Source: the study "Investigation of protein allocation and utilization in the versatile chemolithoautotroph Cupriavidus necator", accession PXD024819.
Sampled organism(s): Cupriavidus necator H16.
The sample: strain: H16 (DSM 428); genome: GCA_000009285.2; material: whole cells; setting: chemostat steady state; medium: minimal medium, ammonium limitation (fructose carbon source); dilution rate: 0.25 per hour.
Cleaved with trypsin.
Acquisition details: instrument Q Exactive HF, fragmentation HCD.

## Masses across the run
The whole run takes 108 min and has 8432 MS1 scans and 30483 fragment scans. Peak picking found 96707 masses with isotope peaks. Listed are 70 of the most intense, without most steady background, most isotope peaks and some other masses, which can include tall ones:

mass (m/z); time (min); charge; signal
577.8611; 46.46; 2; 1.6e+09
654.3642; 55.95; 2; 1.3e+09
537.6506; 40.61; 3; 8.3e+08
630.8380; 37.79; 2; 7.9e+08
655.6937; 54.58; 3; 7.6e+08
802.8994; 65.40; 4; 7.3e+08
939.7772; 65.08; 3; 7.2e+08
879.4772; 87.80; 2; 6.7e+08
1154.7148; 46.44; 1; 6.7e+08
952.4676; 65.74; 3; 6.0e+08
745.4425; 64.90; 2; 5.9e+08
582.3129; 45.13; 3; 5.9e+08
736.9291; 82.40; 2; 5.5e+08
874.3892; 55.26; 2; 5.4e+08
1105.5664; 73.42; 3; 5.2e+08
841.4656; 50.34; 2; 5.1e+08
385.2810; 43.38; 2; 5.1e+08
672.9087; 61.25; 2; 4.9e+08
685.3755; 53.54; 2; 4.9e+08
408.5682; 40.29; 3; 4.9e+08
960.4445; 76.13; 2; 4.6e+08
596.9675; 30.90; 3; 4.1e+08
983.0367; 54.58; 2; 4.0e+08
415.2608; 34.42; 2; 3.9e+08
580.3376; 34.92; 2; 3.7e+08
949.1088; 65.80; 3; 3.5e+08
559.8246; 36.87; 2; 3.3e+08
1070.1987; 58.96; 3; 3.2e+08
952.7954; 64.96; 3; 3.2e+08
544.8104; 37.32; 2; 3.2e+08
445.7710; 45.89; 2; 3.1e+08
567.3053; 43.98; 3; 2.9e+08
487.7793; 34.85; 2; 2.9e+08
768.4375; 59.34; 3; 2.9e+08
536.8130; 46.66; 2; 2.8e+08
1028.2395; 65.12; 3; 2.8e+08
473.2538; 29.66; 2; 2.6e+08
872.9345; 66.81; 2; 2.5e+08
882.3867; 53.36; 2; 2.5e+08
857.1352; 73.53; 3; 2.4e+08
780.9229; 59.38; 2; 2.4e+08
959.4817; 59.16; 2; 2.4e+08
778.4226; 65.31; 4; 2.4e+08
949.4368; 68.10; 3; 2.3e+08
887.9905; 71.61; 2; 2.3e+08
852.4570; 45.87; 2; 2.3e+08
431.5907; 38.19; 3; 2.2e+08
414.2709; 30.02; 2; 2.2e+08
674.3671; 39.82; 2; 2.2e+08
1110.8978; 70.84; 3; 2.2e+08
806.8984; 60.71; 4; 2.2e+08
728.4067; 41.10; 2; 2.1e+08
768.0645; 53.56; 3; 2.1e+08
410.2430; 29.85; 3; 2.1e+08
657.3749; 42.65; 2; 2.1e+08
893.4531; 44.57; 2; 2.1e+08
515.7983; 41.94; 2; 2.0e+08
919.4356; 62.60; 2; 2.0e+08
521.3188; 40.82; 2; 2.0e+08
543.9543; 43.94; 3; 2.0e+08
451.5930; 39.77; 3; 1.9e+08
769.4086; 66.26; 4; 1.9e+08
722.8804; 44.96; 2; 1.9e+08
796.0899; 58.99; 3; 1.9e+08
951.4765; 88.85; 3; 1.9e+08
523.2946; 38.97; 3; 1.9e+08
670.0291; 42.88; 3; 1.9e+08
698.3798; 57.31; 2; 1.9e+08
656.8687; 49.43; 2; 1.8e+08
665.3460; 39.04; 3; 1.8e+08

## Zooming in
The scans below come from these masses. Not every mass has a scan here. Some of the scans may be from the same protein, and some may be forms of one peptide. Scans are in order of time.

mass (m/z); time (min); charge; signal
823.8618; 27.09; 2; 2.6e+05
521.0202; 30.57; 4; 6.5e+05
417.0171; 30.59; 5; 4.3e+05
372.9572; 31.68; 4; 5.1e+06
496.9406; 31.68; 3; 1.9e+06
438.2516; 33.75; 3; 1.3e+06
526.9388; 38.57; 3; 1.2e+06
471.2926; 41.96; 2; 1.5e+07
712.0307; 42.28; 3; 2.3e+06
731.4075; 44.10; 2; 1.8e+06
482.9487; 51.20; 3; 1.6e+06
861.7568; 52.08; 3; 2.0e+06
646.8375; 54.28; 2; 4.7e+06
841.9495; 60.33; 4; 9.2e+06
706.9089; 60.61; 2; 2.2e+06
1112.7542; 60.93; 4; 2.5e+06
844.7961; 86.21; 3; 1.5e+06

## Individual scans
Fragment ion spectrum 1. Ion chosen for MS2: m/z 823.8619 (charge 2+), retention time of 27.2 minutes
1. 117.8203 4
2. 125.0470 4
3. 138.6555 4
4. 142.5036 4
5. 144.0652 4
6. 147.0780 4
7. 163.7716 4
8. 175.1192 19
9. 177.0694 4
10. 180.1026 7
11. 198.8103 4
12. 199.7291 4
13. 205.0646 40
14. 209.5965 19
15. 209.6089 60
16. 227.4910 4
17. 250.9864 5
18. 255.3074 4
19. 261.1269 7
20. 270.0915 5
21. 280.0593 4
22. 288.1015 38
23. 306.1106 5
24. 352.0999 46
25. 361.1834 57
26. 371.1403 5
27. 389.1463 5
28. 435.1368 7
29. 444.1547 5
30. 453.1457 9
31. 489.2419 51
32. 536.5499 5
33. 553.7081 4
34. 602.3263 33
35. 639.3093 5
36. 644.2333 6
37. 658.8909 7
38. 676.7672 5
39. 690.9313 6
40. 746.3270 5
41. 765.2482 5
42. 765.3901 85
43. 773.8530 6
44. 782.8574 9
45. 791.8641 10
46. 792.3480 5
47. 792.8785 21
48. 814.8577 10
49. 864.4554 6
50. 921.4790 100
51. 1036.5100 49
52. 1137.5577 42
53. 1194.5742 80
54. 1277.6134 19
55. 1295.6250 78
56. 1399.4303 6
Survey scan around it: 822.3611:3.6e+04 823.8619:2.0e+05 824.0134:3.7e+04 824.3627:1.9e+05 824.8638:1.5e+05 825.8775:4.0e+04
Sequence: M[+15.9949]GM[+15.9949]TGTDGVYIQGER
Chance of being right: 99%
From: Cyanophycin synthetase (cphA, Q0KDK0)
Ion assignments:
mz,ion
175.1192,y1
177.0694,a2
205.0646,b2
288.1015,b3-CH4SO
306.1106,internal GM[+15.9949]T
352.0999,b3
361.1834,y3
389.1463,b4-CH4SO
435.1368,b4-H2O
453.1457,b4
489.2419,y4
602.3263,y5
639.3093,y12-H2O 2+
765.2482,b8-H2O
765.3901,y6
791.8641,prec-CH4SO 2+
814.8577,prec-H2O 2+
864.4554,y7
921.4790,y8
1036.5100,y9
1137.5577,y10
1194.5742,y11
1277.6134,y12-H2O
1295.6250,y12

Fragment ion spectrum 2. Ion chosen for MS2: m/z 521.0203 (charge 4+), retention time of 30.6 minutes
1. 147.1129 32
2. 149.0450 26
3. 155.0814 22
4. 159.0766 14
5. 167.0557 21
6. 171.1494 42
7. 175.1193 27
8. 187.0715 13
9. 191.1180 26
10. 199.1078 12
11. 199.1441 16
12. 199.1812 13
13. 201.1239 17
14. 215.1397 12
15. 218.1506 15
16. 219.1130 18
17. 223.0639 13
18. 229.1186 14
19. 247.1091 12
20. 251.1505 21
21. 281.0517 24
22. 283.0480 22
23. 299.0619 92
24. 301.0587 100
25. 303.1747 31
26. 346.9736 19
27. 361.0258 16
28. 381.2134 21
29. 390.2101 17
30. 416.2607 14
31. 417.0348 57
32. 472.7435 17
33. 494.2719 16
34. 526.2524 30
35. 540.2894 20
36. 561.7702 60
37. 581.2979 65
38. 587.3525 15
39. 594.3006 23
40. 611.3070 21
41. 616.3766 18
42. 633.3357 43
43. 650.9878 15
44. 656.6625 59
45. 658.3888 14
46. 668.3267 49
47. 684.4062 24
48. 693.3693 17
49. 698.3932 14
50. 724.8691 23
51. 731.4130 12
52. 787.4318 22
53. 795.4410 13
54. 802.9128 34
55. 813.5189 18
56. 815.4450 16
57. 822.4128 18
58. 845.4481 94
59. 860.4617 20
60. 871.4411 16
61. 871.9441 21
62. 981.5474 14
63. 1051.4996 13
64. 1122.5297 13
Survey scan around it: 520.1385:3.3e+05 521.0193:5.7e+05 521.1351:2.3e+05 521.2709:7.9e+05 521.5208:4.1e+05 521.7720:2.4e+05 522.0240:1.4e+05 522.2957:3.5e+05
Sequence: LPEHGVINVAFHRDDYAK
Chance of being right: 99%
From: Bifunctional pyr operon transcriptional regulator/uracil phosphoribosyltransferase PyrR (pyrR, Q0K7N1)
Ion assignments:
mz,ion
147.1129,y1
201.1239,y2-NH3
218.1506,y2
381.2134,y3
526.2524,y8 2+
561.7702,y9 2+
581.2979,y15 3+
611.3070,y10 2+
633.3357,b6
656.6625,y17 3+
668.3267,y11 2+
724.8691,y12 2+
802.9128,y14 2+
860.4617,b8
871.4411,y15 2+
871.9441,y15 2+ M+1
1051.4996,y8
1122.5297,y9

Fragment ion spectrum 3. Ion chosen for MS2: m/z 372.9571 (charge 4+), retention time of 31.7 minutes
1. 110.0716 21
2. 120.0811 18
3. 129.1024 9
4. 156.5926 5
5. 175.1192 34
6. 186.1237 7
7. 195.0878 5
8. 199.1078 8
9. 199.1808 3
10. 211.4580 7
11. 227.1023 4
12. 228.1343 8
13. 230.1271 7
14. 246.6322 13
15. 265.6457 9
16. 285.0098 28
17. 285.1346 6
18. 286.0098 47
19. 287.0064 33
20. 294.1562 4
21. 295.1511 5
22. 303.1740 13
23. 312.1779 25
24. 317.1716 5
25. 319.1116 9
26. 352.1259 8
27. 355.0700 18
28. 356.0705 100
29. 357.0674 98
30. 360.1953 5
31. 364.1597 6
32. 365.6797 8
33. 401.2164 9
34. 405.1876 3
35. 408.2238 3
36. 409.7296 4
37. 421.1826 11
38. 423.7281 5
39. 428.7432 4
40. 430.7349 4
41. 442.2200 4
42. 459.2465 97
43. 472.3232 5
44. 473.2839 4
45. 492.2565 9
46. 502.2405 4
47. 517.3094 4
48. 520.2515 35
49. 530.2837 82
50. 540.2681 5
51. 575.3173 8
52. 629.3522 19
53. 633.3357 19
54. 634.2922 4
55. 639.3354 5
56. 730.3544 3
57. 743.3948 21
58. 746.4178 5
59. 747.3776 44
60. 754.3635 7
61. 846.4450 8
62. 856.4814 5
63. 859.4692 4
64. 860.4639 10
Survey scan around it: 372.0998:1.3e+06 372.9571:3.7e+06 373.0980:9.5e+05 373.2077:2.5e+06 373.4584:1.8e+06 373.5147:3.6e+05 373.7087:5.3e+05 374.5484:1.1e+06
Against scan 2, the neutral mass is about 592.25 Da lighter. Shared peaks include that scan's b6 and b8. Shifted by that mass, divided by the ion's charge: that scan's y8 to 459.2465 (y3 here), y8 2+ to 230.1271 (y3 2+ here), y9 to 530.2837 (y4 here), y9 2+ to 265.6457 (y4 2+ here), y12 2+ to 428.7432 (y7 2+ here).
Sequence: LPEHGVINVAFHR
Chance of being right: 99%
From: Bifunctional pyr operon transcriptional regulator/uracil phosphoribosyltransferase PyrR (pyrR, Q0K7N1)
Ion assignments:
mz,ion
110.0716,imm H
120.0811,imm F
156.5926,y2 2+
175.1192,y1
230.1271,y3 2+
265.6457,y4 2+
294.1562,internal HGV
295.1511,y2-NH3
312.1779,y2
317.1716,b6 2+
364.1597,internal PEH
421.1826,internal PEHG
428.7432,y7 2+
430.7349,b8 2+
442.2200,y3-NH3
459.2465,y3
520.2515,internal PEHGV
530.2837,y4
575.3173,y10 2+
629.3522,y5
633.3357,b6
743.3948,y6
746.4178,b7
856.4814,y7
860.4639,b8

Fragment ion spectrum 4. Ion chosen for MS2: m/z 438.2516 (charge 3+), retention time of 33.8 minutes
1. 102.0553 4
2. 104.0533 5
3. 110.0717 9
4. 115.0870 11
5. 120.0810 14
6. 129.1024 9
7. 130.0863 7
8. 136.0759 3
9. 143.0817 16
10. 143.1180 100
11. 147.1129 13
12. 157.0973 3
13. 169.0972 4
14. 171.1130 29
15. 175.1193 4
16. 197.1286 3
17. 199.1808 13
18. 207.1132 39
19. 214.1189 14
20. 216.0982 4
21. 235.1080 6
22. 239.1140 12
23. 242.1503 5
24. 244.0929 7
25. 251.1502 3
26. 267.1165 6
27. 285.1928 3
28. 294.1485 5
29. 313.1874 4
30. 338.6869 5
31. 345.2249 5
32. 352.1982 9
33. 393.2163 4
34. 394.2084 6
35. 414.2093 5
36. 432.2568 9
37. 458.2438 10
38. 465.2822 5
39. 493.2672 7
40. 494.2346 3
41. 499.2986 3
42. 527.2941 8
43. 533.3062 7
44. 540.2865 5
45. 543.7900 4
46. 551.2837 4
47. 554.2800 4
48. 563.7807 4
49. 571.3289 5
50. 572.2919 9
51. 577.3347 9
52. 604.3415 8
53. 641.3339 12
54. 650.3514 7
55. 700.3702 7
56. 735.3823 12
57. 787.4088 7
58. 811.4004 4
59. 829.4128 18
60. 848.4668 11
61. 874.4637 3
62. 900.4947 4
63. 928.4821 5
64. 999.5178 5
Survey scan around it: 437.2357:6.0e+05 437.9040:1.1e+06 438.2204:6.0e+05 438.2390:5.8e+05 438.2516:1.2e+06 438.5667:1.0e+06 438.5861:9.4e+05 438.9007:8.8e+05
Sequence: LITHIMATSGLR
Chance of being right: 99%
From: Cyanophycin synthetase (cphA, Q0KDK0)
Ion assignments:
mz,ion
104.0533,imm M
110.0717,imm H
175.1193,y1
199.1808,a2
345.2249,y3
432.2568,y4
465.2822,b4
493.2672,y9 2+
533.3062,y5
543.7900,y10 2+
604.3415,y6
735.3823,y7
848.4668,y8
Probable second peptide in the scan: GINELHVEAGFK/3 at m/z 438.57, with y1 147.1129, b2 171.1130, y5 551.2837, y6 650.3514, y7 787.4088, y8 900.4947

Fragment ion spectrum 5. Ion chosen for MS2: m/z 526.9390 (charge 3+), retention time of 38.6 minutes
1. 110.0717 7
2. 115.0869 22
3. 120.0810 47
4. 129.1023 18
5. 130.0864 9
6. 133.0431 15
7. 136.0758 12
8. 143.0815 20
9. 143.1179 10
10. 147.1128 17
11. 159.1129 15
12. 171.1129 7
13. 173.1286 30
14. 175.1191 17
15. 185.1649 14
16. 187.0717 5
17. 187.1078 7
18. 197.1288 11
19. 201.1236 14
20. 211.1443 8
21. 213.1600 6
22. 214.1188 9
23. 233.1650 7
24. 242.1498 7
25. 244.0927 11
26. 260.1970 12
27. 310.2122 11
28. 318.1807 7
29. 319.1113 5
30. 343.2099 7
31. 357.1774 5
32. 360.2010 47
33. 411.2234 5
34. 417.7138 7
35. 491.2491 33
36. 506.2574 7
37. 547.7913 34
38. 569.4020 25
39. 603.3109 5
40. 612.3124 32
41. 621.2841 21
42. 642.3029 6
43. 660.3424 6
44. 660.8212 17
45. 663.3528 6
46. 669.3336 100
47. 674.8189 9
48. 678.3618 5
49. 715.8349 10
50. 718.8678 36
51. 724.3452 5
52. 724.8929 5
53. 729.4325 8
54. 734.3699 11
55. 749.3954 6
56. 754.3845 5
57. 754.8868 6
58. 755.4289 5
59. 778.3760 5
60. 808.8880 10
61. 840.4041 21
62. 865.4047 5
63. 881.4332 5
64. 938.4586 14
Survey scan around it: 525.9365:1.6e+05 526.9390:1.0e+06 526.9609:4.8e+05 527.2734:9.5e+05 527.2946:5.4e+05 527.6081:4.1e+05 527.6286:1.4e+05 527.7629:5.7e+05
Sequence: AAVNELFDYGRPAR
Chance of being right: 99%
From: Bifunctional pyr operon transcriptional regulator/uracil phosphoribosyltransferase PyrR (pyrR, Q0K7N1)
Ion assignments:
mz,ion
115.0869,a2
120.0810,imm F
136.0758,imm Y
143.0815,b2
143.1179,internal AV-CO
171.1129,internal AV
175.1191,y1
214.1188,internal VN
242.1498,b3
244.0927,internal NE
343.2099,y3
357.1774,internal NEL
360.2010,y6 2+
417.7138,y7 2+
491.2491,y8 2+
547.7913,y9 2+
603.3109,y10-H2O 2+
612.3124,y10 2+
660.8212,y11-NH3 2+
669.3336,y11 2+
718.8678,y12 2+
754.3845,y13 2+
754.8868,y13 2+ M+1

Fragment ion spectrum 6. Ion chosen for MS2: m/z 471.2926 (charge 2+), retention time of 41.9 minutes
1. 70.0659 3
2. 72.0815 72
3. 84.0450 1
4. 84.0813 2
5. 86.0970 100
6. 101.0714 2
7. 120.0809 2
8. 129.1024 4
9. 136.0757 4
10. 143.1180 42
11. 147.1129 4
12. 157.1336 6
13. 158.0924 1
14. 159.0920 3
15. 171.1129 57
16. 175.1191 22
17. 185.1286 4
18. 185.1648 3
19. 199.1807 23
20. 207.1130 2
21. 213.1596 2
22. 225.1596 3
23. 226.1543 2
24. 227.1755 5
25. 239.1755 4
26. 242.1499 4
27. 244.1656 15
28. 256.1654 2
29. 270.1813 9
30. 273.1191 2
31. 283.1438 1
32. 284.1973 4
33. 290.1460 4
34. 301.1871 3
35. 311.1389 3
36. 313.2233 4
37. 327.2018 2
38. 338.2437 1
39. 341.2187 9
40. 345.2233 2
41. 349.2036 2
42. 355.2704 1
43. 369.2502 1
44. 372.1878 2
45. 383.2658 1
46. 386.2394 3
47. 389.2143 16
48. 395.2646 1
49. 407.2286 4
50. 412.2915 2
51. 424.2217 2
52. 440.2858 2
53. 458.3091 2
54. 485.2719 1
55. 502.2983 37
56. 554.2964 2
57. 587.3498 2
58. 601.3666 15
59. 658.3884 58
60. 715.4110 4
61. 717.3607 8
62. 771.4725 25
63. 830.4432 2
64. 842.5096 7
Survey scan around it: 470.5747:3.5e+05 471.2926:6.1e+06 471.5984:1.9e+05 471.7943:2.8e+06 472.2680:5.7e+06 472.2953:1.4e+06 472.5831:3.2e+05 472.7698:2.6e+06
Sequence: VALGVLVDR
Chance of being right: 99%
From: Bifunctional pyr operon transcriptional regulator/uracil phosphoribosyltransferase PyrR (pyrR, Q0K7N1)
Ion assignments:
mz,ion
72.0815,imm V
86.0970,imm L/I
143.1180,a2
157.1336,internal AL-CO
158.0924,y1-NH3
171.1129,b2
175.1191,y1
185.1286,internal AL
185.1648,internal VL-CO
213.1596,internal VL
242.1499,internal ALG
270.1813,internal LGV
273.1191,y2-NH3
284.1973,b3
290.1460,y2
301.1871,y5 2+
313.2233,a4
341.2187,b4
369.2502,internal GVLV
372.1878,y3-NH3
383.2658,internal LGVL
386.2394,y7 2+
389.2143,y3
412.2915,a5
440.2858,b5
485.2719,y4-NH3
502.2983,y4
601.3666,y5
658.3884,y6
771.4725,y7
842.5096,y8
Probable second peptide in the scan: IIYFYPK/2 at m/z 472.27, with y1 147.1129, b2 227.1755, y2 244.1656, y3 407.2286, y4 554.2964, y5 717.3607, y6 830.4432

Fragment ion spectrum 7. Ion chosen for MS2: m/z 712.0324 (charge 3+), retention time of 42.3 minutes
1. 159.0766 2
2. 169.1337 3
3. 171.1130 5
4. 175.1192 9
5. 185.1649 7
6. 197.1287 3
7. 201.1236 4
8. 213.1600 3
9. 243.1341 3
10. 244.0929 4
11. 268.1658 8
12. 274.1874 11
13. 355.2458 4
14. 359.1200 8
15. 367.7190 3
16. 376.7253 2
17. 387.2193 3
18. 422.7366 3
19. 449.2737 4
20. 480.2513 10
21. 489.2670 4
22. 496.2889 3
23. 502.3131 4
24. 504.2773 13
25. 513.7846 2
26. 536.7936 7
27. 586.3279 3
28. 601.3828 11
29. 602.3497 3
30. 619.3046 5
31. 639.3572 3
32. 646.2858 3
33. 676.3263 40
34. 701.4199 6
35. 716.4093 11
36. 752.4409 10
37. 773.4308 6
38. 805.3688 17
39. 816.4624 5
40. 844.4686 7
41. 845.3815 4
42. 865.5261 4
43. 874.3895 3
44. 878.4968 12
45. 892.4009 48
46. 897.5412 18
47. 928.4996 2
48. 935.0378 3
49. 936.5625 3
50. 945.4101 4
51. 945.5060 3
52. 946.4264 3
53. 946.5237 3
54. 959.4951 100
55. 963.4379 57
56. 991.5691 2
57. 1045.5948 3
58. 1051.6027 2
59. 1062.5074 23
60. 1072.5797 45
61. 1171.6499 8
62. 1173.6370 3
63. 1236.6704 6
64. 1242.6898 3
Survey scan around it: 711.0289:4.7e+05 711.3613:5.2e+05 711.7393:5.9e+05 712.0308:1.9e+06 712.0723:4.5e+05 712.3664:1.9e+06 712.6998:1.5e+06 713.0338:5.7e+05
Sequence: RVVFVDGADIVASEGDTEVR
Chance of being right: 99%
From: Cyanophycin synthetase (cphA, Q0KDK0)
Ion assignments:
mz,ion
159.0766,internal AS
171.1130,internal VA
175.1192,y1
185.1649,internal IV-CO
213.1600,internal IV
244.0929,internal DGA
274.1874,y2
355.2458,b3
359.1200,internal DGAD
387.2193,b7 2+
422.7366,b8 2+
480.2513,b9 2+
502.3131,b4
504.2773,y4
536.7936,b10 2+
586.3279,b11 2+
601.3828,b5
619.3046,y5
676.3263,y6
716.4093,b6
773.4308,b7
805.3688,y7
844.4686,b8
874.3895,y8-H2O
892.4009,y8
959.4951,b9
963.4379,y9
1062.5074,y10
1072.5797,b10
1171.6499,b11
1242.6898,b12
Probable second peptide in the scan: GRPVGATLIADGQPVVIGGVEK/3 at m/z 711.74, with y5 489.2670, y6 602.3497, b7 639.3572, y7 701.4199, b8 752.4409, b9 865.5261, y9 897.5412, b10 936.5625, b13 1236.6704

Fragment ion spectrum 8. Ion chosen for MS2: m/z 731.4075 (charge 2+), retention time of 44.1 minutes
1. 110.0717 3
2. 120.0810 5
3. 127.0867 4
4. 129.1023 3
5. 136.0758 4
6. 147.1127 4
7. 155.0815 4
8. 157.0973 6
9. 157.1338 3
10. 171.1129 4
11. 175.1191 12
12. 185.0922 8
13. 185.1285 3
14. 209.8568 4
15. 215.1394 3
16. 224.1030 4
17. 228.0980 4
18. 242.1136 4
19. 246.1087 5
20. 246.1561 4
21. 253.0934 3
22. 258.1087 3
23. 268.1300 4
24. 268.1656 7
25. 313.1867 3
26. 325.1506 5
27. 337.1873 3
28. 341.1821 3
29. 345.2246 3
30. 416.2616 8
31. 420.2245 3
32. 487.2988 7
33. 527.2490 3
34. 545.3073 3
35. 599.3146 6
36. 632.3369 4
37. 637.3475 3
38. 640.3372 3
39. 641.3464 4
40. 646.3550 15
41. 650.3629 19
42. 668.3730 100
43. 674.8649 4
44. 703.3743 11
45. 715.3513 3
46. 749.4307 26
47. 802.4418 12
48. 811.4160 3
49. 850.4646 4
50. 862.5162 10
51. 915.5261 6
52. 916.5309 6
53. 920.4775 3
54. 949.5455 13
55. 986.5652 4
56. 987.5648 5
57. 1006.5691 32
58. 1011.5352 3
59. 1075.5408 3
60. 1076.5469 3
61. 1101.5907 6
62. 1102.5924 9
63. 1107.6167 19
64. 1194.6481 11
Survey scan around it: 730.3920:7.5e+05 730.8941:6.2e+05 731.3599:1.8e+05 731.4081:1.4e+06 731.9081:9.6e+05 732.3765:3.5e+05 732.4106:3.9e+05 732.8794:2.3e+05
Sequence: LGPSTGSIVYAAVAR
Chance of being right: 99%
From: Cyanophycin synthetase (cphA, Q0KDK0)
Ion assignments:
mz,ion
127.0867,internal GP-CO
136.0758,imm Y
155.0815,internal GP
157.0973,internal PS-CO
171.1129,b2
175.1191,y1
185.0922,internal PS
224.1030,internal GPS-H2O
242.1136,internal GPS
246.1561,y2
268.1656,b3
313.1867,internal AAVA
337.1873,b4-H2O
345.2246,y3
416.2616,y4
487.2988,y5
545.3073,y11-H2O 2+
637.3475,y13-H2O 2+
646.3550,y13 2+
650.3629,y6
674.8649,y14 2+
749.4307,y7
862.5162,y8
949.5455,y9
1006.5691,y10
1107.6167,y11
1194.6481,y12
Probable second peptide in the scan: SGTIDALVATDVAAR/2 at m/z 730.39, with b3 246.1087, y6 632.3369, y7 703.3743, y8 802.4418, y9 915.5261, y10 986.5652, y11 1101.5907

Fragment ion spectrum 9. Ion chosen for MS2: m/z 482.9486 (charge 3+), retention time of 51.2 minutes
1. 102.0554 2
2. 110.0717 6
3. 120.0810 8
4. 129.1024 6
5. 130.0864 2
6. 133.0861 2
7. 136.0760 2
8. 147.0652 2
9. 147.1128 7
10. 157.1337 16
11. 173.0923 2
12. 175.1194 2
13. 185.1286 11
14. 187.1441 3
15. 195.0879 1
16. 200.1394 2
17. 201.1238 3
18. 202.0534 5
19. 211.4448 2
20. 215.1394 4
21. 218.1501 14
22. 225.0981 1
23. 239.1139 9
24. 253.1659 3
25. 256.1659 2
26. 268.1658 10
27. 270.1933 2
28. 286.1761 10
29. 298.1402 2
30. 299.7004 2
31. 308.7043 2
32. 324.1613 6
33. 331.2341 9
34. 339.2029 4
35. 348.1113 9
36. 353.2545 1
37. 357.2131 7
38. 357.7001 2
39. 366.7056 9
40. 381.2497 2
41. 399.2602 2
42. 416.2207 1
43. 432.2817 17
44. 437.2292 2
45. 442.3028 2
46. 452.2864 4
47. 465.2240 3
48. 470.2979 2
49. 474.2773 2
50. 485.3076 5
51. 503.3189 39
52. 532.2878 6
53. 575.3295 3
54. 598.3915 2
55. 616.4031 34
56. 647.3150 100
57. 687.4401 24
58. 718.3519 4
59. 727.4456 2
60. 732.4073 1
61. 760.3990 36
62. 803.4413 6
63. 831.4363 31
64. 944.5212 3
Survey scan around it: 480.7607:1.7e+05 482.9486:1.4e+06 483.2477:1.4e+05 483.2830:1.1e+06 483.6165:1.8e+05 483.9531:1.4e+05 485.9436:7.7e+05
Sequence: IRFDDIALATLAK
Chance of being right: 99%
From: Cyanophycin synthetase (cphA, Q0KDK0)
Ion assignments:
mz,ion
120.0810,imm F
129.1024,y1-H2O
130.0864,y1-NH3
147.1128,y1
157.1337,internal IA-CO
173.0923,internal AT
185.1286,internal IA
187.1441,internal TL-CO
200.1394,y2-H2O
201.1238,y2-NH3
215.1394,internal TL
218.1501,y2
253.1659,b2-NH3
256.1659,internal ALA
268.1658,internal LAT-H2O
270.1933,b2
286.1761,internal LAT
299.7004,y6-H2O 2+
308.7043,y6 2+
324.1613,b5 2+
331.2341,y3
357.2131,internal ALAT
399.2602,internal LATL
416.2207,b7 2+
432.2817,y4
485.3076,y5-H2O
503.3189,y5
532.2878,b4
598.3915,y6-H2O
616.4031,y6
647.3150,b5
687.4401,y7
732.4073,a6
760.3990,b6
803.4413,a7
831.4363,b7
944.5212,b8

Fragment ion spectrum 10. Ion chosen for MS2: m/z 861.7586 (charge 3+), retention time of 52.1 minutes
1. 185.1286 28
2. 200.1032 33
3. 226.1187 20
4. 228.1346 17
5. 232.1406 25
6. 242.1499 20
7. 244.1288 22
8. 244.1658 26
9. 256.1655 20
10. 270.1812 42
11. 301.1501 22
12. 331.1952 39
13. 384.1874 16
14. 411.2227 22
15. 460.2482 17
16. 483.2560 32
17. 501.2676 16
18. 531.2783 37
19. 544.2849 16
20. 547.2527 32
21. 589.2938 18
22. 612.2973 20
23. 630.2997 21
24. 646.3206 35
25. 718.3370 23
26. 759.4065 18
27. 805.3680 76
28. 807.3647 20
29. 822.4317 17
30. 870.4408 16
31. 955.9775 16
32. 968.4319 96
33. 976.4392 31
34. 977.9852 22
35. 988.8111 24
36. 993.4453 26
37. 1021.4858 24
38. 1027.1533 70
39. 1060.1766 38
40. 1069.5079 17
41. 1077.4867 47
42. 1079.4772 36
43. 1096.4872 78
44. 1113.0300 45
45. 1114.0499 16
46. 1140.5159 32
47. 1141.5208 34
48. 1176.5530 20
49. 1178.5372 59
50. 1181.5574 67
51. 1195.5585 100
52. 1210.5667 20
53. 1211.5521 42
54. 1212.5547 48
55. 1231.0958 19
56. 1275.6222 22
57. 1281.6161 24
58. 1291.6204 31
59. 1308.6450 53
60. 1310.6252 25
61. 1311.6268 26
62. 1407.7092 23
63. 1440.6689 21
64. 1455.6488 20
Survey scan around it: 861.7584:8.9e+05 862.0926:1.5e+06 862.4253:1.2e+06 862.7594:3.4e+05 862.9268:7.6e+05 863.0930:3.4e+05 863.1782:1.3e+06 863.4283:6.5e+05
Sequence: TAQTVEPGTYQVIVQYSEEEVGR
Chance of being right: 99%
From: Cyanophycin synthetase (cphA, Q0KDK0)
Ion assignments:
mz,ion
200.1032,internal AQ
228.1346,internal QV
232.1406,y2
301.1501,b3
384.1874,b4-H2O
460.2482,y4
483.2560,b5-H2O
501.2676,b5
547.2527,internal PGTYQ
589.2938,y5
612.2973,b6-H2O
646.3206,internal PGTYQV
718.3370,y6
805.3680,y7
968.4319,y8
1096.4872,y9
1176.5530,b11
1178.5372,y10-NH3
1195.5585,y10
1275.6222,b12
1291.6204,y11-NH3
1308.6450,y11
1407.7092,y12

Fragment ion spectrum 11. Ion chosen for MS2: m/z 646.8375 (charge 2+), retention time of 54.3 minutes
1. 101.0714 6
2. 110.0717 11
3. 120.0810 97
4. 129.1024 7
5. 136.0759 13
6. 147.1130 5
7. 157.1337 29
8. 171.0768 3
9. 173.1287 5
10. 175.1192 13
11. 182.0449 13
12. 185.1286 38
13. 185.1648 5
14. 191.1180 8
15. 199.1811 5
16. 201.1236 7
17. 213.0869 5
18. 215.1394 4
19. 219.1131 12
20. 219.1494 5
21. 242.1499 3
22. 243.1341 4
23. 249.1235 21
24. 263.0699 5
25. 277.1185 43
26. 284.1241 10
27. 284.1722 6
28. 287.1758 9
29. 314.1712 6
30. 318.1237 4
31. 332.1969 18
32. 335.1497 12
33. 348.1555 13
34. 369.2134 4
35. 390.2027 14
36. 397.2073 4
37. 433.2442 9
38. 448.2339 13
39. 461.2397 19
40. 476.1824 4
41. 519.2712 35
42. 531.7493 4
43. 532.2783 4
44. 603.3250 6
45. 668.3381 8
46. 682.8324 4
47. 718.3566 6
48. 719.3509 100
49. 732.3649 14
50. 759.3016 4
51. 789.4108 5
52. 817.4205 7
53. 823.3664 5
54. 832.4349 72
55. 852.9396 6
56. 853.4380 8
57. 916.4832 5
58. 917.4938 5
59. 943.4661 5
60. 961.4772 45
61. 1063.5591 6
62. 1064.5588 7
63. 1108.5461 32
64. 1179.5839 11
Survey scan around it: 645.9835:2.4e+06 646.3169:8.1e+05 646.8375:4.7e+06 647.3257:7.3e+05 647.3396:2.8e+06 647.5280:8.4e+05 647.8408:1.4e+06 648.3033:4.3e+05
Sequence: LAFELAEALC[+57.0215]R
Chance of being right: 99%
From: Cyanophycin synthetase (cphA, Q0KDK0)
Ion assignments:
mz,ion
120.0810,imm F
157.1337,a2
175.1192,y1
185.1286,b2
191.1180,internal AF-CO
215.1394,internal EL-CO
219.1131,internal AF
243.1341,internal EL
249.1235,internal FE-CO
277.1185,internal FE
314.1712,internal ELA
318.1237,y2-NH3
332.1969,b3
335.1497,y2
348.1555,internal AFE
390.2027,internal FEL
433.2442,a4
448.2339,y3
461.2397,b4
519.2712,y4
719.3509,y6
832.4349,y7
943.4661,y8-H2O
961.4772,y8
1108.5461,y9
1179.5839,y10
Probable second peptide in the scan: DM[+15.9949]GGVPDAIFVVDVGYHK/3 at m/z 645.65, with y1 147.1130, b2 263.0699, y2 284.1722, b5 476.1824, y5 603.3250, y6 718.3566, b8 759.3016, y7 817.4205, y8 916.4832, y9 1063.5591

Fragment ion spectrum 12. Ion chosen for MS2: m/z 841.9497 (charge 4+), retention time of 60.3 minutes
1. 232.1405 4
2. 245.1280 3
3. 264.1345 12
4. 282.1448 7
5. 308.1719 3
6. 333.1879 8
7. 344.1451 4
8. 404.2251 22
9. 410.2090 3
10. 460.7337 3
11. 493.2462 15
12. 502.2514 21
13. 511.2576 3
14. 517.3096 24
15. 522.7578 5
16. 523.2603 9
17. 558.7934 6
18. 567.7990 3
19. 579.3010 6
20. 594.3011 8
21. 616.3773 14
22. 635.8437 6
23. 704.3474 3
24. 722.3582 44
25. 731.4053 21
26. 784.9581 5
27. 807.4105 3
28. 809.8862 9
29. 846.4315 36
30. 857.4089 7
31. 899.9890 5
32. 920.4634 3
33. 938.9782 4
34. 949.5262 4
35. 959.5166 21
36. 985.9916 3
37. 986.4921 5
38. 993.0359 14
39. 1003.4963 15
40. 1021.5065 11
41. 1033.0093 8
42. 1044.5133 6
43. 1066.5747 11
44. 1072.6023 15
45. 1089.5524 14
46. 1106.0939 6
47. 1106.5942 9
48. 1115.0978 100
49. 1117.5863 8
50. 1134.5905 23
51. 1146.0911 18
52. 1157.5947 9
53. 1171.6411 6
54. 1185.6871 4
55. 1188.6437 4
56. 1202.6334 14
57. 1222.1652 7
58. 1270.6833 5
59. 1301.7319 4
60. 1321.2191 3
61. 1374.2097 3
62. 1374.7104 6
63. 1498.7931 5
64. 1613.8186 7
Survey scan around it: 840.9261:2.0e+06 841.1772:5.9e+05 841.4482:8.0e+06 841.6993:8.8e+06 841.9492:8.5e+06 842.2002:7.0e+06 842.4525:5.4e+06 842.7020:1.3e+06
Sequence: GLHSQAQPTTLPFSVDDRNILLIDDVLATGR with an M+2 precursor
Chance of being right: 99%
From: Bifunctional pyr operon transcriptional regulator/uracil phosphoribosyltransferase PyrR (pyrR, Q0K7N1)
Ion assignments:
mz,ion
232.1405,y2
245.1280,internal PF
308.1719,b3
333.1879,y3
344.1451,internal IDD
404.2251,y4
410.2090,b8 2+
460.7337,b9 2+
502.2514,b10-H2O 2+
511.2576,b10 2+
517.3096,y5
523.2603,b5
558.7934,b11-H2O 2+
567.7990,b11 2+
594.3011,b6
616.3773,y6
704.3474,b7-H2O
722.3582,b7
731.4053,y7
784.9581,y14 2+
846.4315,y8
899.9890,y16 2+
920.4634,b9
949.5262,y17 2+
959.5166,y9
993.0359,y18 2+
1003.4963,b10-H2O
1021.5065,b10
1033.0093,b19 2+
1066.5747,y19 2+
1072.6023,y10
1089.5524,b20 2+
1106.0939,y20-H2O 2+
1106.5942,y20-NH3 2+
1115.0978,y20 2+
1134.5905,b11
1146.0911,b21 2+
1171.6411,y21 2+
1185.6871,y11
1202.6334,b22 2+
1222.1652,y22 2+
1321.2191,y24 2+
1374.2097,b25 2+
1374.7104,b25 2+ M+1

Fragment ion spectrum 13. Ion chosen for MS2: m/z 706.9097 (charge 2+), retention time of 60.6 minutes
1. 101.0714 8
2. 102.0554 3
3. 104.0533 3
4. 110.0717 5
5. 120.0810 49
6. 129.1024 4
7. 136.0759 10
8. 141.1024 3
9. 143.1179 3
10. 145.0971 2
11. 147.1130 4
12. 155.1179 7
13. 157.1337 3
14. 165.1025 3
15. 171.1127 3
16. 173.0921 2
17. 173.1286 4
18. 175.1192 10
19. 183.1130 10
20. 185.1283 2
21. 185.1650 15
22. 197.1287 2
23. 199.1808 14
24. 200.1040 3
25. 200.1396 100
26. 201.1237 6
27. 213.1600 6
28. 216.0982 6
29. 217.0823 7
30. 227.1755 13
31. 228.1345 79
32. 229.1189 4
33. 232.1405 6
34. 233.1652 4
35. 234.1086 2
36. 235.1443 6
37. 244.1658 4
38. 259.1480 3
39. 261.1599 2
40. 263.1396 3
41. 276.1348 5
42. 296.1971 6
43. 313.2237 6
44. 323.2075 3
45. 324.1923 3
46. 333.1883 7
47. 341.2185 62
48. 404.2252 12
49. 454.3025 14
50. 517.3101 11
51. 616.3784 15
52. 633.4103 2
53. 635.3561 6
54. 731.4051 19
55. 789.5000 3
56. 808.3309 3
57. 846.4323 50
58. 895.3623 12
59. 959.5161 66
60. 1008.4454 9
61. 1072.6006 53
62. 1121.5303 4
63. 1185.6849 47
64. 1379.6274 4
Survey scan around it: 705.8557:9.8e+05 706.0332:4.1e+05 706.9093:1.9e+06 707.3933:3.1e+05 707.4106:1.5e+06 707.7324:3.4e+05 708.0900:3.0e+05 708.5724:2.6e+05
Sequence: NILLIDDVLATGR
Chance of being right: 99%
From: Bifunctional pyr operon transcriptional regulator/uracil phosphoribosyltransferase PyrR (pyrR, Q0K7N1)
Ion assignments:
mz,ion
145.0971,internal AT-CO
157.1337,internal LA-CO
173.0921,internal AT
175.1192,y1
185.1283,internal LA
185.1650,internal VL-CO
199.1808,internal IL-CO
200.1396,a2
201.1237,internal ID-CO
213.1600,internal VL
227.1755,internal IL
228.1345,b2
229.1189,internal ID
232.1405,y2
313.2237,a3
323.2075,b3-H2O
324.1923,b3-NH3
333.1883,y3
341.2185,b3
404.2252,y4
454.3025,b4
517.3101,y5
616.3784,y6
731.4051,y7
846.4323,y8
959.5161,y9
1072.6006,y10
1185.6849,y11

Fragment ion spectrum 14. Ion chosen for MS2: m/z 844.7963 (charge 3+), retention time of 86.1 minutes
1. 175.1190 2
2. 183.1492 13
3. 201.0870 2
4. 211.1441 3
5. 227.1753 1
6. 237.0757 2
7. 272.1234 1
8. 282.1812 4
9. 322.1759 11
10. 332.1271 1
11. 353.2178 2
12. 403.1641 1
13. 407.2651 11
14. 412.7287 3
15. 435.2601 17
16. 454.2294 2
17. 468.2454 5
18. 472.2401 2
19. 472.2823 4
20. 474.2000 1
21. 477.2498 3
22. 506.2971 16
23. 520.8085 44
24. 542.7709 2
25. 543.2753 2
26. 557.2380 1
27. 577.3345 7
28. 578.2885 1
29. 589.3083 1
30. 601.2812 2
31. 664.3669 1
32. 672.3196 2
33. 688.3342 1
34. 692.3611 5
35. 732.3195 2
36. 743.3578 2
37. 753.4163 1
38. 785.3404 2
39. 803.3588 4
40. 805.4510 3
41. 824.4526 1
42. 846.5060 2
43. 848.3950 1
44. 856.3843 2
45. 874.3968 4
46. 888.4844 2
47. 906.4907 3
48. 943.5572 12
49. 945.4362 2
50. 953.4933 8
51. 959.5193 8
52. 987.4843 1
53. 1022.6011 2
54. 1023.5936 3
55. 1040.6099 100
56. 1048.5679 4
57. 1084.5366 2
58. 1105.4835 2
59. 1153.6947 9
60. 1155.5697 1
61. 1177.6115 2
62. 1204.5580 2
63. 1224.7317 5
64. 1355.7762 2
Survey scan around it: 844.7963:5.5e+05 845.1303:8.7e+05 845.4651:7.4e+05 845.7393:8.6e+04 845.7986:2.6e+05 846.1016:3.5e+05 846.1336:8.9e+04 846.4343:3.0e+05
Sequence: [-17.0265]-QLPIAADLTAAEMALPPGTTLVLSR
Chance of being right: 99%
From: Bifunctional pyr operon transcriptional regulator/uracil phosphoribosyltransferase PyrR (pyrR, Q0K7N1)
Ion assignments:
mz,ion
175.1190,y1
183.1492,internal LP-CO
201.0870,internal AE
211.1441,internal LP
272.1234,internal AAE
282.1812,internal PIA
322.1759,b3
332.1271,internal AEM
353.2178,internal PIAA
403.1641,internal AAEM
407.2651,a4
435.2601,b4
454.2294,internal PPGTT
468.2454,internal PIAAD
472.2823,y9 2+
506.2971,b5
520.8085,y10 2+
577.3345,b6
664.3669,a7
692.3611,b7
805.4510,b8
846.5060,y8
888.4844,b9-H2O
906.4907,b9
943.5572,y9
959.5193,b10-H2O
1022.6011,y10-H2O
1040.6099,y10
1048.5679,b11
1153.6947,y11
1177.6115,b12
1224.7317,y12
1355.7762,y13

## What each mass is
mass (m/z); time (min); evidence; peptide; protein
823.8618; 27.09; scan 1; M[+15.9949]GM[+15.9949]TGTDGVYIQGER; cphA
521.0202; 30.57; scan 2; LPEHGVINVAFHRDDYAK; pyrR
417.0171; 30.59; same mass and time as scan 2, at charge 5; LPEHGVINVAFHRDDYAK; pyrR
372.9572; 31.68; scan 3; LPEHGVINVAFHR; pyrR
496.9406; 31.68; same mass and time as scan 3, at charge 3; LPEHGVINVAFHR; pyrR
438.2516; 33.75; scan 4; LITHIMATSGLR; cphA
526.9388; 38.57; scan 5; AAVNELFDYGRPAR; pyrR
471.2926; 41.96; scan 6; VALGVLVDR; pyrR
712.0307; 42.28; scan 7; RVVFVDGADIVASEGDTEVR; cphA
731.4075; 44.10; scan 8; LGPSTGSIVYAAVAR; cphA
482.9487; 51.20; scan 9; IRFDDIALATLAK; cphA
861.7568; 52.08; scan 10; TAQTVEPGTYQVIVQYSEEEVGR; cphA
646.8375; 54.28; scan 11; LAFELAEALC[+57.0215]R; cphA
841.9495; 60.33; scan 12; GLHSQAQPTTLPFSVDDRNILLIDDVLATGR with an M+2 precursor; pyrR
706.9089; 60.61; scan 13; NILLIDDVLATGR; pyrR
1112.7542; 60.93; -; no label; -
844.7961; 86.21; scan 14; [-17.0265]-QLPIAADLTAAEMALPPGTTLVLSR; pyrR

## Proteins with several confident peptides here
- Scans 1, 4, 7, 8, 9, 10 and 11: 7 peptides of Cyanophycin synthetase (cphA, Q0KDK0). These scans cover residues 89-122, 148-162, 342-354, 487-513 and 639-658 of its 856 residues.
- Scans 2, 3, 5, 6, 12, 13 and 14: 7 peptides of Bifunctional pyr operon transcriptional regulator/uracil phosphoribosyltransferase PyrR (pyrR, Q0K7N1). These scans cover residues 54-71, 73-103, 107-129 and 133-157 of its 178 residues.